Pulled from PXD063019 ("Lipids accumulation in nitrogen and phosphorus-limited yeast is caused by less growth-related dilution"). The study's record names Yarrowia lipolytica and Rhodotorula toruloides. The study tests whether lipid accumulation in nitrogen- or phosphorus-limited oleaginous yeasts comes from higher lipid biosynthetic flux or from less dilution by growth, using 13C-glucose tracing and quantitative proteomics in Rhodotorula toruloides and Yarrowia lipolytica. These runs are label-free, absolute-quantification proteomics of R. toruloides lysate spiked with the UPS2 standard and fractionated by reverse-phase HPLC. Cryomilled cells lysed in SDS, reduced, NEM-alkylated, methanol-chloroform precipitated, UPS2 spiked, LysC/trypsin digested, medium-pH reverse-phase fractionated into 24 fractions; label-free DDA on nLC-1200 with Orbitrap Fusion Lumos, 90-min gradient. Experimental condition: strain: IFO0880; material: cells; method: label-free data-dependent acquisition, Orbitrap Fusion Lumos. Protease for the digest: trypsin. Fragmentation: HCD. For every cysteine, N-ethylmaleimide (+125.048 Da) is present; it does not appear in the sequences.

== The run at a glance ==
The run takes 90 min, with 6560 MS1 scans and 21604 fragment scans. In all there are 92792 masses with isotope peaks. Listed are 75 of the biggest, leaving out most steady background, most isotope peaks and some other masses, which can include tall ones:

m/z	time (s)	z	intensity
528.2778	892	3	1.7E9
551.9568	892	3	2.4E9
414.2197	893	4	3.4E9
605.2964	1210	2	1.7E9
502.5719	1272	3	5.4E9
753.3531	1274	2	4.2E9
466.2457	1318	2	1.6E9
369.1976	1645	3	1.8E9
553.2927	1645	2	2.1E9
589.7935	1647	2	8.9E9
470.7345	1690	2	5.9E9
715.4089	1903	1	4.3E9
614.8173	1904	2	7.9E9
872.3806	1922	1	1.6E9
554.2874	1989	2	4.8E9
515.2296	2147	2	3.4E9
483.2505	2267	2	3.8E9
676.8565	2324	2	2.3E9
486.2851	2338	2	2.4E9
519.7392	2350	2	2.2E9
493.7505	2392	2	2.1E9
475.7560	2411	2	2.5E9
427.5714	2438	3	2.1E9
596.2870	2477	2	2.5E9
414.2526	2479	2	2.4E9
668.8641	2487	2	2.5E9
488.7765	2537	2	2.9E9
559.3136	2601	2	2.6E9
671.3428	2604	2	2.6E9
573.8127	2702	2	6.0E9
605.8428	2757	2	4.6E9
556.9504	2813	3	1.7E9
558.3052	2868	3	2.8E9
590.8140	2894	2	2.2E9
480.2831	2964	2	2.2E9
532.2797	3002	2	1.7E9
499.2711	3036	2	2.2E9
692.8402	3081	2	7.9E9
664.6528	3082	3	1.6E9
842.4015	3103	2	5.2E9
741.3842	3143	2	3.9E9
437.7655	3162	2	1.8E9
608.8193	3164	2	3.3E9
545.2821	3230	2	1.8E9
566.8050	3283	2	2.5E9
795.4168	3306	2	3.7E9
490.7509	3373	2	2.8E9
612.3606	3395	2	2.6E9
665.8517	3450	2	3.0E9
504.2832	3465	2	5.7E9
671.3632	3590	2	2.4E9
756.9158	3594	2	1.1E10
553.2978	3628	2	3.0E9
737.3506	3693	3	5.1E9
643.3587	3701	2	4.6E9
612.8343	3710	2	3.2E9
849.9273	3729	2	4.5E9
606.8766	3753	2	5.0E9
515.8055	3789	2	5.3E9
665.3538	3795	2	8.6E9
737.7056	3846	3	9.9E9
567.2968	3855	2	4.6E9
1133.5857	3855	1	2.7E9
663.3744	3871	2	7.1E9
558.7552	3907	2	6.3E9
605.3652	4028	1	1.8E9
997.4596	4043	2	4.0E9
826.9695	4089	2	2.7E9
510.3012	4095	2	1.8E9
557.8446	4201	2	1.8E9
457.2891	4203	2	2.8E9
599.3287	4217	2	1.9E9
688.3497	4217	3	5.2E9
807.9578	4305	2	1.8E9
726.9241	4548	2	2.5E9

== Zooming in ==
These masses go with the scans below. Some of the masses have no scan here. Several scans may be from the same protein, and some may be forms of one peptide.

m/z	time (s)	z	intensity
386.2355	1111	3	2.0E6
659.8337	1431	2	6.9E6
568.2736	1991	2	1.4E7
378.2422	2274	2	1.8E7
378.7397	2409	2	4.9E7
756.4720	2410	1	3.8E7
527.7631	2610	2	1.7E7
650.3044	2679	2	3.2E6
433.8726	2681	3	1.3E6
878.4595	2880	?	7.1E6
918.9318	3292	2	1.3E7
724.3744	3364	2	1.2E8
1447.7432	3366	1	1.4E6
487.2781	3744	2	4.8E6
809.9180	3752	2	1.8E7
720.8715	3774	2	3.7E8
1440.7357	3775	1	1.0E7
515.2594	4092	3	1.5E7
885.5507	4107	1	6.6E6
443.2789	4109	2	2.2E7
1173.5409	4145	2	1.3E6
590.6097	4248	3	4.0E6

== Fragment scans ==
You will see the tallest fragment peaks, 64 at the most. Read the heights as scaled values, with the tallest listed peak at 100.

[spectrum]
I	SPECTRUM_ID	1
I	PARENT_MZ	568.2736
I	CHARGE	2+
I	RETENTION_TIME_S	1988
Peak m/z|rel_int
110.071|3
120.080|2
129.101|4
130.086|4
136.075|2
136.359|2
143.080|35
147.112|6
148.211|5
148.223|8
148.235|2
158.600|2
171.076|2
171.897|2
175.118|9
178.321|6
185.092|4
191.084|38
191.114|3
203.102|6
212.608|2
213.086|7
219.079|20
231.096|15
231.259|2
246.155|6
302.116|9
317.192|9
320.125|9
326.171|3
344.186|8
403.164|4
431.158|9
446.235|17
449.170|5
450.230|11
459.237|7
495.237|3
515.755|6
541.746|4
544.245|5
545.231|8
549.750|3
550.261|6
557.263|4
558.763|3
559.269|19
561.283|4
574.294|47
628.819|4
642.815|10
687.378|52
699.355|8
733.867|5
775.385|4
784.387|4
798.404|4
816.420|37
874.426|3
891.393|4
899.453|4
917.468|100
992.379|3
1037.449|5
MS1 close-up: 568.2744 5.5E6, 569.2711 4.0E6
Likeliest peptide: SMTELQEAAR
Reliability: 99%
Peaks accounted for:
143.080 → internal AA
175.118 → y1
191.084 → a2
203.102 → internal TE-28
213.086 → internal TE-18
219.079 → b2
231.096 → internal TE
246.155 → y2
302.116 → b3-18
317.192 → y3
320.125 → b3
431.158 → b4-18
446.235 → y4
449.170 → b4
450.230 → y8-18^2
459.237 → y8^2
515.755 → y9-18^2
544.245 → b5-18
557.263 → y5-17
559.269 → prec-18^2
574.294 → y5
687.378 → y6
798.404 → y7-18
816.420 → y7
899.453 → y8-18
917.468 → y8

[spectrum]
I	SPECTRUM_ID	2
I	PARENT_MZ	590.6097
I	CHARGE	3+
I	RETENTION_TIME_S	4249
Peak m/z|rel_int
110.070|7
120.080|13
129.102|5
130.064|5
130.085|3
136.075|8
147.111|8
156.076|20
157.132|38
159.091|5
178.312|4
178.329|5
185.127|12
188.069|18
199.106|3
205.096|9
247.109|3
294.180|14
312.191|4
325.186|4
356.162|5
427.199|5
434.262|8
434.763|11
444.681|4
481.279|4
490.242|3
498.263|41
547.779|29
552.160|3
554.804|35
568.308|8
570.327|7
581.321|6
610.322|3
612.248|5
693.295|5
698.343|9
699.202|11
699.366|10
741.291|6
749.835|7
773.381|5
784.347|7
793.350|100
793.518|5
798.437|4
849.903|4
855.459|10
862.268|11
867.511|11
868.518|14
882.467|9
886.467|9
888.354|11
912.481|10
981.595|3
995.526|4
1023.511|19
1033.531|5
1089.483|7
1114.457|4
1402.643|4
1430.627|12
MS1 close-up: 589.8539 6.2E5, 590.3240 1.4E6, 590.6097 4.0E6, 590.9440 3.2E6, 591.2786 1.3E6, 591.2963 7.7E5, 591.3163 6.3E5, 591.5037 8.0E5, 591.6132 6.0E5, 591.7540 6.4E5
Likeliest peptide: ALSLRDPEFEDCLH
Reliability: 99%
Peaks accounted for:
110.070 → Imm-H
120.080 → Imm-F
156.076 → y1
157.132 → a2
185.127 → b2
444.681 → y6^2
612.248 → y4
693.295 → y10^2
741.291 → y5
749.835 → y11^2
784.347 → y12-18^2
793.350 → y12^2
849.903 → y13^2
882.467 → b8
888.354 → y6
1114.457 → y8

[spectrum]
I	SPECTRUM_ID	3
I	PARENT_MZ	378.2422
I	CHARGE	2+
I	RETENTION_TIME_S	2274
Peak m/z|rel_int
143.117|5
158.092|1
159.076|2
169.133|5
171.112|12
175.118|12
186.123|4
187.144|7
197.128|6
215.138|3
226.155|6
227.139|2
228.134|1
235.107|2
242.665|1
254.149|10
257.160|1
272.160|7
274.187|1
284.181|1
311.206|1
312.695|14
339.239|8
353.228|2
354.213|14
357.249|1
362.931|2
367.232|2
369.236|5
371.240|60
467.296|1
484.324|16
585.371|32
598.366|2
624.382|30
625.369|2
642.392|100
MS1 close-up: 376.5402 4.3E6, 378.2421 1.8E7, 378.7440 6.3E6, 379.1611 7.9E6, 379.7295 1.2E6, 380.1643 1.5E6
Likeliest peptide: IGTLPVR
Reliability: 98%
Peaks accounted for:
143.117 → a2
158.092 → y1-17
159.076 → internal GT
169.133 → internal PV-28
171.112 → b2
175.118 → y1
187.144 → internal TL-28
197.128 → internal PV
215.138 → internal TL
242.665 → y4^2
254.149 → b3-18
257.160 → y2-17
272.160 → b3
274.187 → y2
284.181 → y5-18^2
312.695 → y6-18^2
353.228 → y3-18
354.213 → y3-17
367.232 → b4-18
369.236 → prec-18^2
371.240 → y3
467.296 → y4-17
484.324 → y4
585.371 → y5
624.382 → y6-18
625.369 → y6-17
642.392 → y6

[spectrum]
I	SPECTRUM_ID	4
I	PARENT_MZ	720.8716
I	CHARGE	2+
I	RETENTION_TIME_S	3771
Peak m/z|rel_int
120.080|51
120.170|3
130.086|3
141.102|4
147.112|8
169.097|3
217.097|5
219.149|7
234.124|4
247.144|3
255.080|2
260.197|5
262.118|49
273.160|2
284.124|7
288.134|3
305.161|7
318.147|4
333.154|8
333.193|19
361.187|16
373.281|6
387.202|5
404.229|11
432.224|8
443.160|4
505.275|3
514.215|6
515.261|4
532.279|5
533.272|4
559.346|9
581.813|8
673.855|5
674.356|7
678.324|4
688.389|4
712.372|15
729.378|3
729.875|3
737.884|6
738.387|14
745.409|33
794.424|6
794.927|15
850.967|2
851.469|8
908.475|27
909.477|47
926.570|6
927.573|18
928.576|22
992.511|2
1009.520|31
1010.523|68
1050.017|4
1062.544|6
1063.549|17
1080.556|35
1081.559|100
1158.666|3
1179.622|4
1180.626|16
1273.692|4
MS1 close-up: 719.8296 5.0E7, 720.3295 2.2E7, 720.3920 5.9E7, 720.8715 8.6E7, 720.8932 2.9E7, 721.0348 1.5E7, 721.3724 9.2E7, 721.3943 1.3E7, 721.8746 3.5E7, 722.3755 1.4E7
Likeliest peptide: GGFVATYGEGELLK
Reliability: 99%
Peaks accounted for:
120.080 → Imm-F
130.086 → y1-17
147.112 → y1
219.149 → internal FV-28
234.124 → a3
247.144 → internal FV
260.197 → y2
262.118 → b3
333.193 → a4
361.187 → b4
373.281 → y3
404.229 → a5
432.224 → b5
505.275 → a6
515.261 → b6-18
533.272 → b6
559.346 → y5
678.324 → b7-18
688.389 → y6
745.409 → y7
908.475 → y8
1009.520 → y9
1062.544 → y10-18
1080.556 → y10
1179.622 → y11

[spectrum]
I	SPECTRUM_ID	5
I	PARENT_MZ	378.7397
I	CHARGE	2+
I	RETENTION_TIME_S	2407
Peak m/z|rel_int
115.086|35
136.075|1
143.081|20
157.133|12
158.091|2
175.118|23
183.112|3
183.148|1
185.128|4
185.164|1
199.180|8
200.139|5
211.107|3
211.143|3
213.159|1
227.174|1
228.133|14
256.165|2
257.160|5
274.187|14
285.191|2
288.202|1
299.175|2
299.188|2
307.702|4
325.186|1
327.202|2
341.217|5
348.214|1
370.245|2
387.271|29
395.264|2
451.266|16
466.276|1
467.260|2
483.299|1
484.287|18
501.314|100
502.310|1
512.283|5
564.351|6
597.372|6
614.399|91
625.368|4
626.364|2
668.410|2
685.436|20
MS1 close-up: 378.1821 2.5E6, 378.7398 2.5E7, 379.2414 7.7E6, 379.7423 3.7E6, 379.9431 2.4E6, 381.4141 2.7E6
Likeliest peptide: AALNLVR
Reliability: 99%
Peaks accounted for:
115.086 → a2
143.081 → b2
157.133 → internal AL-28
158.091 → y1-17
175.118 → y1
185.128 → internal AL
185.164 → internal LV-28
200.139 → internal LN-28
213.159 → internal LV
228.133 → internal LN
256.165 → b3
257.160 → y2-17
274.187 → y2
299.188 → y5-17^2
307.702 → y5^2
327.202 → internal NLV
341.217 → internal LNL
370.245 → y3-17
387.271 → y3
483.299 → y4-18
484.287 → y4-17
501.314 → y4
564.351 → b6-18
597.372 → y5-17
614.399 → y5
668.410 → y6-17
685.436 → y6

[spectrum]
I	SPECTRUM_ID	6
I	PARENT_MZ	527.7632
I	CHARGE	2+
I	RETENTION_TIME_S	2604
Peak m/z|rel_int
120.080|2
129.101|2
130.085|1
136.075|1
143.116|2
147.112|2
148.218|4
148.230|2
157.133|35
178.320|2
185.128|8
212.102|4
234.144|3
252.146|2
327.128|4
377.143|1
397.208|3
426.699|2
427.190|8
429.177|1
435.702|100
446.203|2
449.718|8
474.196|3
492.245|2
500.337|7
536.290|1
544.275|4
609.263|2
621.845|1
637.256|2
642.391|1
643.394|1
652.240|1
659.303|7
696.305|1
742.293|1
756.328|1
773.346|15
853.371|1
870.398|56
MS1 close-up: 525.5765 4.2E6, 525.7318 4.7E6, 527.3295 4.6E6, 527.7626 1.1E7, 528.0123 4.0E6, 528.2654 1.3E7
Likeliest peptide: ALPNDFYSK
Reliability: 99%
Peaks accounted for:
120.080 → Imm-F
129.101 → y1-18
130.085 → y1-17
136.075 → Imm-Y
147.112 → y1
157.133 → a2
185.128 → b2
212.102 → internal PN
234.144 → y2
327.128 → internal PND
377.143 → internal NDF
397.208 → y3
426.699 → y7-18^2
427.190 → y7-17^2
435.702 → y7^2
474.196 → internal PNDF
492.245 → y8^2
544.275 → y4
637.256 → internal PNDFY
659.303 → y5
756.328 → y6-17
773.346 → y6
853.371 → y7-17
870.398 → y7

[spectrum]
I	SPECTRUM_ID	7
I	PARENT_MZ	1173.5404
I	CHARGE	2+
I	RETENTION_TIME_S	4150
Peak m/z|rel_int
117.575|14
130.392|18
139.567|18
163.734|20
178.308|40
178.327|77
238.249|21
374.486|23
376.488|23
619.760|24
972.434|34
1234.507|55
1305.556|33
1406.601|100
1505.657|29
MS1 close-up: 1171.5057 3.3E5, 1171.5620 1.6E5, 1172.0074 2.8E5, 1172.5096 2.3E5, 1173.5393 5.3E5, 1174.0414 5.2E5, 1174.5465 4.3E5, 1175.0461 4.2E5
Likeliest peptide: LTTSPCLVTAGTYGYSGNMER
Reliability: 90%
Peaks accounted for:
972.434 → y17^2
1234.507 → y11
1305.556 → y12
1406.601 → y13
1505.657 → y14

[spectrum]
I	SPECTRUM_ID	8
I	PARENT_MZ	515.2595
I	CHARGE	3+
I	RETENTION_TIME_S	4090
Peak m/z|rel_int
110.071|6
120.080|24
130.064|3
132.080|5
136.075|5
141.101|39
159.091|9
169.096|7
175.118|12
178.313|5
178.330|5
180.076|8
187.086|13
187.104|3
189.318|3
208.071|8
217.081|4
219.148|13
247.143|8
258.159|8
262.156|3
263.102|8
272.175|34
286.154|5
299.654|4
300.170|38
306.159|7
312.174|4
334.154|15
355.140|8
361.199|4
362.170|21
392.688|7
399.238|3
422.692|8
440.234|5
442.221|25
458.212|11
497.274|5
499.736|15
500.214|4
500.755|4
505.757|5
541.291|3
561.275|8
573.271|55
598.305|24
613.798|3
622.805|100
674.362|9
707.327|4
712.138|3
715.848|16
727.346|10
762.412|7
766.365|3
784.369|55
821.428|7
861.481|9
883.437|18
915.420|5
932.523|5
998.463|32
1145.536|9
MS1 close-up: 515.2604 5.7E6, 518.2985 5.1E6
Likeliest peptide: LWVFDVGEGTQHR
Reliability: 99%
Peaks accounted for:
110.071 → Imm-H
120.080 → Imm-F
159.091 → Imm-W
175.118 → y1
219.148 → internal VF-28
247.143 → internal VF
258.159 → internal WV-28
263.102 → internal FD
272.175 → a2
286.154 → internal WV
299.654 → y5^2
300.170 → b2
312.174 → y2
362.170 → internal VFD
392.688 → y7^2
399.238 → b3
440.234 → y3
442.221 → y8^2
499.736 → y9^2
573.271 → y10^2
598.305 → y5
613.798 → y11-18^2
622.805 → y11^2
707.327 → y12-17^2
715.848 → y12^2
727.346 → y6
766.365 → y7-18
784.369 → y7
883.437 → y8
998.463 → y9
1145.536 → y10

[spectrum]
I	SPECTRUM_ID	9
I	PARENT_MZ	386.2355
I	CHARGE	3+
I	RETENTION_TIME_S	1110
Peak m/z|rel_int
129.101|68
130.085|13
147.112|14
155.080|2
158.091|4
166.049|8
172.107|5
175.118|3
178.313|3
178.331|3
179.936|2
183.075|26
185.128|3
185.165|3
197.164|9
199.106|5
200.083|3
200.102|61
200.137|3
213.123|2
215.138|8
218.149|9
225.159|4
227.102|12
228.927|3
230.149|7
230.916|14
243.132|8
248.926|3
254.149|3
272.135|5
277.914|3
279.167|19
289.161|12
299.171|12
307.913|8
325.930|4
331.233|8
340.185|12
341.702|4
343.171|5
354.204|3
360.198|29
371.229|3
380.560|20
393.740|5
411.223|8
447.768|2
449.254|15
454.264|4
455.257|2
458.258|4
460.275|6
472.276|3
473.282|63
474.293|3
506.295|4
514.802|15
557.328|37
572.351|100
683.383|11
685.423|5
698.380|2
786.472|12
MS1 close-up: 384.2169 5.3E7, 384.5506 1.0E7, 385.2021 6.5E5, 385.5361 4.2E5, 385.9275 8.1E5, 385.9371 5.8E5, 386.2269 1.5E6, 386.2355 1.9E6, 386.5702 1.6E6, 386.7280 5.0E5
Likeliest peptide: KLETKPEIAK
Reliability: 99%
Peaks accounted for:
129.101 → y1-18
130.085 → y1-17
147.112 → y1
218.149 → y2
225.159 → b2-17
279.167 → y5^2
331.233 → y3
340.185 → internal PEI
354.204 → b3-17
371.229 → b3
380.560 → prec-17^3
393.740 → y7^2
411.223 → internal PEIA
449.254 → y8-18^2
454.264 → b4-18
458.258 → y8^2
460.275 → y4
472.276 → b4
506.295 → y9-17^2
514.802 → y9^2
557.328 → y5
685.423 → y6
786.472 → y7

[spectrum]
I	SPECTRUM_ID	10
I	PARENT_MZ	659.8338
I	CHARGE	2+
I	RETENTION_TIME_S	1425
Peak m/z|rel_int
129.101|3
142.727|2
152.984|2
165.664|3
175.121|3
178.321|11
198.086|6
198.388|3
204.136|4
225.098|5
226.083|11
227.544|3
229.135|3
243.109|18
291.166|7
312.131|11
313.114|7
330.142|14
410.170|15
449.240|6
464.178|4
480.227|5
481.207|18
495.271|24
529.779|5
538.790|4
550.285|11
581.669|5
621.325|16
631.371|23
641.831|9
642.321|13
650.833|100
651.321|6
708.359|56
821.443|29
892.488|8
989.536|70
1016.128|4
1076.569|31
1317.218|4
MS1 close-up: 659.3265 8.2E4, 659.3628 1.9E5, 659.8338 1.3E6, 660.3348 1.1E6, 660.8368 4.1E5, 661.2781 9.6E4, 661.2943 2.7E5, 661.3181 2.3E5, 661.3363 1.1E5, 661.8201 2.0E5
Likeliest peptide: QNSPALSATSASGK
Reliability: 99%
Peaks accounted for:
204.136 → y2
225.098 → b2-18
226.083 → b2-17
243.109 → b2
291.166 → y3
312.131 → b3-18
313.114 → b3-17
330.142 → b3
410.170 → b4-17
449.240 → y5
480.227 → b5-18
481.207 → b5-17
495.271 → y11^2
529.779 → y12-18^2
538.790 → y12^2
550.285 → y6
621.325 → y7
650.833 → prec-18^2
651.321 → prec-17^2
708.359 → y8
821.443 → y9
892.488 → y10
989.536 → y11
1076.569 → y12

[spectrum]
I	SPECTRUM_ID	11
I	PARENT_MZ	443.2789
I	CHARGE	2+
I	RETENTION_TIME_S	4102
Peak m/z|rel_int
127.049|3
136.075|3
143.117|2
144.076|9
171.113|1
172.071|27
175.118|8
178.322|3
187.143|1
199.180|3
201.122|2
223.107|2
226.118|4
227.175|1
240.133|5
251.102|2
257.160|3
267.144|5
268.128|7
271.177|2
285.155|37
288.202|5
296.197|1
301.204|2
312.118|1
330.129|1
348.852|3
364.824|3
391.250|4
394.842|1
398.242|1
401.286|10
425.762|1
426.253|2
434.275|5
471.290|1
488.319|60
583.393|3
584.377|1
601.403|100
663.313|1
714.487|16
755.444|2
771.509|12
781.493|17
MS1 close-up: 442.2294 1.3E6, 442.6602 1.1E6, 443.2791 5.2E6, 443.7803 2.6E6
Likeliest peptide: NGLLSIIR
Reliability: 99%
Peaks accounted for:
143.117 → internal GL-28
144.076 → a2
171.113 → internal GL
172.071 → b2
175.118 → y1
199.180 → internal LL-28
201.122 → internal LS
227.175 → internal LL
257.160 → a3
267.144 → b3-18
268.128 → b3-17
271.177 → y2-17
285.155 → b3
288.202 → y2
301.204 → y5^2
398.242 → b4
401.286 → y3
434.275 → prec-18^2
471.290 → y4-17
488.319 → y4
583.393 → y5-18
584.377 → y5-17
601.403 → y5
714.487 → y6
771.509 → y7

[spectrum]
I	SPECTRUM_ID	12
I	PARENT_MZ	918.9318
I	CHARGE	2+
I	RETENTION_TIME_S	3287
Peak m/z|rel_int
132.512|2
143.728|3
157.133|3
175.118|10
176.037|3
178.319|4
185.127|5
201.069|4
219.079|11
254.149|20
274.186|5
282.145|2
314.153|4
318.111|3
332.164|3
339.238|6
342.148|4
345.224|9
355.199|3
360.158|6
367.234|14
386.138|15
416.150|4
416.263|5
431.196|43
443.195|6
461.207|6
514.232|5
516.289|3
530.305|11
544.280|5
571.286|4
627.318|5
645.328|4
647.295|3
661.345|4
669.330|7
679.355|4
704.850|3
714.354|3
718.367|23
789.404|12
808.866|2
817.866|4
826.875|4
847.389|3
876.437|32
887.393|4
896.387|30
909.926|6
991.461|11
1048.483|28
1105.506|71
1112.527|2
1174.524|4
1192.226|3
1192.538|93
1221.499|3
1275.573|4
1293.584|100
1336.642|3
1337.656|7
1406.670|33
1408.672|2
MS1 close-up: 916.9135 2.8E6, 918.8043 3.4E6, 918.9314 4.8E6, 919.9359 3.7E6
Likeliest peptide: LACLTSGGDSAGM[Oxidation]NAAVR as its M+2 isotope
Reliability: 55%
Peaks accounted for:
157.133 → a2
175.118 → y1
185.127 → b2
274.186 → y2
345.224 → y3
416.263 → y4
530.305 → y5
627.318 → b5
714.354 → b6

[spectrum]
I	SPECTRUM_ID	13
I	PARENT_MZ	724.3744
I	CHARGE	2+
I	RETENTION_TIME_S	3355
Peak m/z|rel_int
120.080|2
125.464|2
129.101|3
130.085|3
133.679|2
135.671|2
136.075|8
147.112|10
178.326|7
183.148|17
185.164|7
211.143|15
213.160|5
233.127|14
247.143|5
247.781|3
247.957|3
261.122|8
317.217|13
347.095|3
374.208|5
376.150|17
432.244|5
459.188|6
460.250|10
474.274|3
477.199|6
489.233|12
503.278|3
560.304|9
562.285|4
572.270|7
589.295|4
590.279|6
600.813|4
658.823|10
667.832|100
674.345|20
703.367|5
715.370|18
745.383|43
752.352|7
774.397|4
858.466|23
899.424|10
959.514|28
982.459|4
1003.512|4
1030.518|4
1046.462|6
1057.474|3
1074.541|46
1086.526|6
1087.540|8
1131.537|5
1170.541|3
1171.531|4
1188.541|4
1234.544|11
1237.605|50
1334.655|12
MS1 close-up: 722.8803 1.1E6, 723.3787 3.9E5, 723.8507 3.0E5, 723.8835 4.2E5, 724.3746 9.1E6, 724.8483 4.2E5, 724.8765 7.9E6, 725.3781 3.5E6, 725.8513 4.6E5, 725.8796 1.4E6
Likeliest peptide: LPYDTLANGADGIK
Reliability: 99%
Peaks accounted for:
129.101 → y1-18
130.085 → y1-17
136.075 → Imm-Y
147.112 → y1
183.148 → a2
211.143 → b2
233.127 → internal PY-28
261.122 → internal PY
317.217 → y3
374.208 → b3
376.150 → internal PYD
432.244 → y4
477.199 → internal PYDT
489.233 → b4
503.278 → y5
560.304 → y6
562.285 → a5
572.270 → b5-18
590.279 → b5
658.823 → y13-18^2
667.832 → y13^2
674.345 → y7
703.367 → b6
715.370 → prec-18^2
745.383 → y8
774.397 → b7
858.466 → y9
959.514 → y10
1074.541 → y11
1131.537 → b11
1170.541 → b12-18
1171.531 → b12-17
1188.541 → b12
1237.605 → y12
1334.655 → y13

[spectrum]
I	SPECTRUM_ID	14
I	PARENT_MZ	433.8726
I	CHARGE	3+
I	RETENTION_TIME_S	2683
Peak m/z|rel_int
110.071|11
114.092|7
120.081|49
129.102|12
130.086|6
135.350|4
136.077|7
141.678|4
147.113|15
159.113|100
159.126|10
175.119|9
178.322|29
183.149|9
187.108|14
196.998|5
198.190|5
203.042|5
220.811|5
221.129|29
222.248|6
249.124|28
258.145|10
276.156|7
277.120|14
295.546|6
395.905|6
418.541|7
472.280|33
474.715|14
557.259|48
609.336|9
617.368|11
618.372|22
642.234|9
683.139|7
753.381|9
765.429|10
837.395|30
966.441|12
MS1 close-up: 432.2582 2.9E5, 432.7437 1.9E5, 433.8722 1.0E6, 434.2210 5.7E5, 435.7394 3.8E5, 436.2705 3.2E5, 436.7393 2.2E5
Likeliest peptide: SVFECHPVEK
Reliability: 99%
Peaks accounted for:
110.071 → Imm-H
120.081 → Imm-F
129.102 → y1-18
130.086 → y1-17
147.113 → y1
159.113 → a2
187.108 → b2
249.124 → internal FE-28
258.145 → y2-18
276.156 → y2
277.120 → internal FE
472.280 → y4
474.715 → y7-18^2
557.259 → y8^2
609.336 → y5
642.234 → internal FECH
837.395 → y6
966.441 → y7

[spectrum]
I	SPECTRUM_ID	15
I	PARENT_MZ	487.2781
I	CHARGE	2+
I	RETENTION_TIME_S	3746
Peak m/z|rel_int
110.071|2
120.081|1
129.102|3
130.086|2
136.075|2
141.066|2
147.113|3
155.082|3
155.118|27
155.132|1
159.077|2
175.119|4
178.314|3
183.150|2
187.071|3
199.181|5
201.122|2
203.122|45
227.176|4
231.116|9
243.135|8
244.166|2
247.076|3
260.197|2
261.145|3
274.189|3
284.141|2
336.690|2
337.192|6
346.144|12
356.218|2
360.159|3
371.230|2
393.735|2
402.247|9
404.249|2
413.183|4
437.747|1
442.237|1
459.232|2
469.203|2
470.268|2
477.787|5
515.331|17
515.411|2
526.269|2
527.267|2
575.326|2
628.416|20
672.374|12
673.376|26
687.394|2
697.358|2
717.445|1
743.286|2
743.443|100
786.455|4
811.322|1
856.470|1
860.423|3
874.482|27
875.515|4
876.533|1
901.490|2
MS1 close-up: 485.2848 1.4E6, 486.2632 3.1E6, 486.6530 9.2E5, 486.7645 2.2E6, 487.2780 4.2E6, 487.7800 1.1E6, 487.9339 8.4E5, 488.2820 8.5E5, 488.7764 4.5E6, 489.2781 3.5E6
Likeliest peptide: VMDLLQVR
Reliability: 99%
Peaks accounted for:
175.119 → y1
199.181 → internal LL-28
203.122 → a2
227.176 → internal LL
231.116 → b2
247.076 → internal MD
274.189 → y2
346.144 → b3
360.159 → internal MDL
402.247 → y3
437.747 → y7^2
459.232 → b4
515.331 → y4
628.416 → y5
743.443 → y6
856.470 → y7-18
874.482 → y7

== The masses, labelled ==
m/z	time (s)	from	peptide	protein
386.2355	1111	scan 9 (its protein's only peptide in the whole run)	KLETKPEIAK	FAD/NAD(P)-binding domain-containing protein (A0A2T0A0N6) (rests on one peptide)
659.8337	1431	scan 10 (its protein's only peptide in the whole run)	QNSPALSATSASGK	Zinc finger, C2H2-type domain containing protein (A0A511KIF8) (rests on one peptide)
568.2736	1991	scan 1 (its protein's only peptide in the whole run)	SMTELQEAAR	BY PROTMAP: gi|472581932|gb|EMS19640.1| threonine aldolase [Rhodosporidium toruloides NP11] gi|647394978|emb|CDR36214.1| RHTO0S01e16754g1_1 [Rhodosporidium toruloides] (A0A0K3C5G1) (rests on one peptide)
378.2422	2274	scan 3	IGTLPVR	BY PROTMAP: gi|472588502|gb|EMS25974.1| tRNA-dihydrouridine synthase 2 [Rhodosporidium toruloides NP11] gi|647396294|emb|CDR38331.1| RHTO0S03e08328g1_1 [Rhodosporidium toruloides] (A0A0K3C7M5)
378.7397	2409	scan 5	AALNLVR	ATP-dependent 6-phosphofructokinase (A0A061AT57)
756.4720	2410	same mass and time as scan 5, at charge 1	AALNLVR	ATP-dependent 6-phosphofructokinase (A0A061AT57)
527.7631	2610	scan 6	ALPNDFYSK	BY PROTMAP: gi|472587260|gb|EMS24759.1| heat shock protein Hsp90 [Rhodosporidium toruloides NP11] gi|647401187|emb|CDR47262.1| RHTO0S14e01200g1_1 [Rhodosporidium toruloides] (A0A0K3CAF4)
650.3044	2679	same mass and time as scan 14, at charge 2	SVFECHPVEK	BY PROTMAP: gi|472588502|gb|EMS25974.1| tRNA-dihydrouridine synthase 2 [Rhodosporidium toruloides NP11] gi|647396294|emb|CDR38331.1| RHTO0S03e08328g1_1 [Rhodosporidium toruloides] (A0A0K3C7M5)
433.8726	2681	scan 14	SVFECHPVEK	BY PROTMAP: gi|472588502|gb|EMS25974.1| tRNA-dihydrouridine synthase 2 [Rhodosporidium toruloides NP11] gi|647396294|emb|CDR38331.1| RHTO0S03e08328g1_1 [Rhodosporidium toruloides] (A0A0K3C7M5)
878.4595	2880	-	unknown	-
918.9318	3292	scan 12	LACLTSGGDSAGM[Oxidation]NAAVR as its M+2 isotope (uncertain)	ATP-dependent 6-phosphofructokinase (A0A061AT57), if the peptide is right
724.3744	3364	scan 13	LPYDTLANGADGIK	Serine/threonine-protein phosphatase (A0A061B287)
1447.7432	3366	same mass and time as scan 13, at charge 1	LPYDTLANGADGIK	Serine/threonine-protein phosphatase (A0A061B287)
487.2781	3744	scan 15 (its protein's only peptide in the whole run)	VMDLLQVR	Proteophosphoglycan ppg4 (A0A0K3CF14) (rests on one peptide)
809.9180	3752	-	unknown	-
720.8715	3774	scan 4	GGFVATYGEGELLK	ATP-dependent 6-phosphofructokinase (A0A061AT57)
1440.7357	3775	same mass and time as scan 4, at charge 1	GGFVATYGEGELLK	ATP-dependent 6-phosphofructokinase (A0A061AT57)
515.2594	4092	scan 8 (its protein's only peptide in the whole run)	LWVFDVGEGTQHR	Beta-lactamase-like protein (A0A0K3C7Z1) (rests on one peptide)
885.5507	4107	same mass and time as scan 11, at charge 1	NGLLSIIR	Serine/threonine-protein phosphatase (A0A061B287)
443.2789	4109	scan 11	NGLLSIIR	Serine/threonine-protein phosphatase (A0A061B287)
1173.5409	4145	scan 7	LTTSPCLVTAGTYGYSGNMER	BY PROTMAP: gi|472587260|gb|EMS24759.1| heat shock protein Hsp90 [Rhodosporidium toruloides NP11] gi|647401187|emb|CDR47262.1| RHTO0S14e01200g1_1 [Rhodosporidium toruloides] (A0A0K3CAF4)
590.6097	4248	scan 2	ALSLRDPEFEDCLH	ATP-dependent 6-phosphofructokinase (A0A061AT57)

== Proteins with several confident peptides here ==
- Scans 2, 4 and 5: 3 peptides of ATP-dependent 6-phosphofructokinase (RHTO0S_03e10418g, A0A061AT57). These scans cover residues 133-146, 195-201 and 465-478 of its 871 residues. Scan 12 may belong here too.
- Scans 3 and 14: 2 peptides of BY PROTMAP: gi|472588502|gb|EMS25974.1| tRNA-dihydrouridine synthase 2 [Rhodosporidium toruloides NP11] gi|647396294|emb|CDR38331.1| RHTO0S03e08328g1_1 [Rhodosporidium toruloides] (FGENESH: predicted gene_1.523, A0A0K3C7M5). These scans cover residues 91-97 and 140-149 of its 488 residues.
- Scans 6 and 7: 2 peptides of BY PROTMAP: gi|472587260|gb|EMS24759.1| heat shock protein Hsp90 [Rhodosporidium toruloides NP11] gi|647401187|emb|CDR47262.1| RHTO0S14e01200g1_1 [Rhodosporidium toruloides] (FGENESH: predicted gene_2.550, A0A0K3CAF4). These scans cover residues 348-356 and 599-619 of its 810 residues.
- Scans 11 and 13: 2 peptides of Serine/threonine-protein phosphatase (RHTO0S_06e06348g, A0A061B287). These scans cover residues 305-312 and 482-495 of its 692 residues.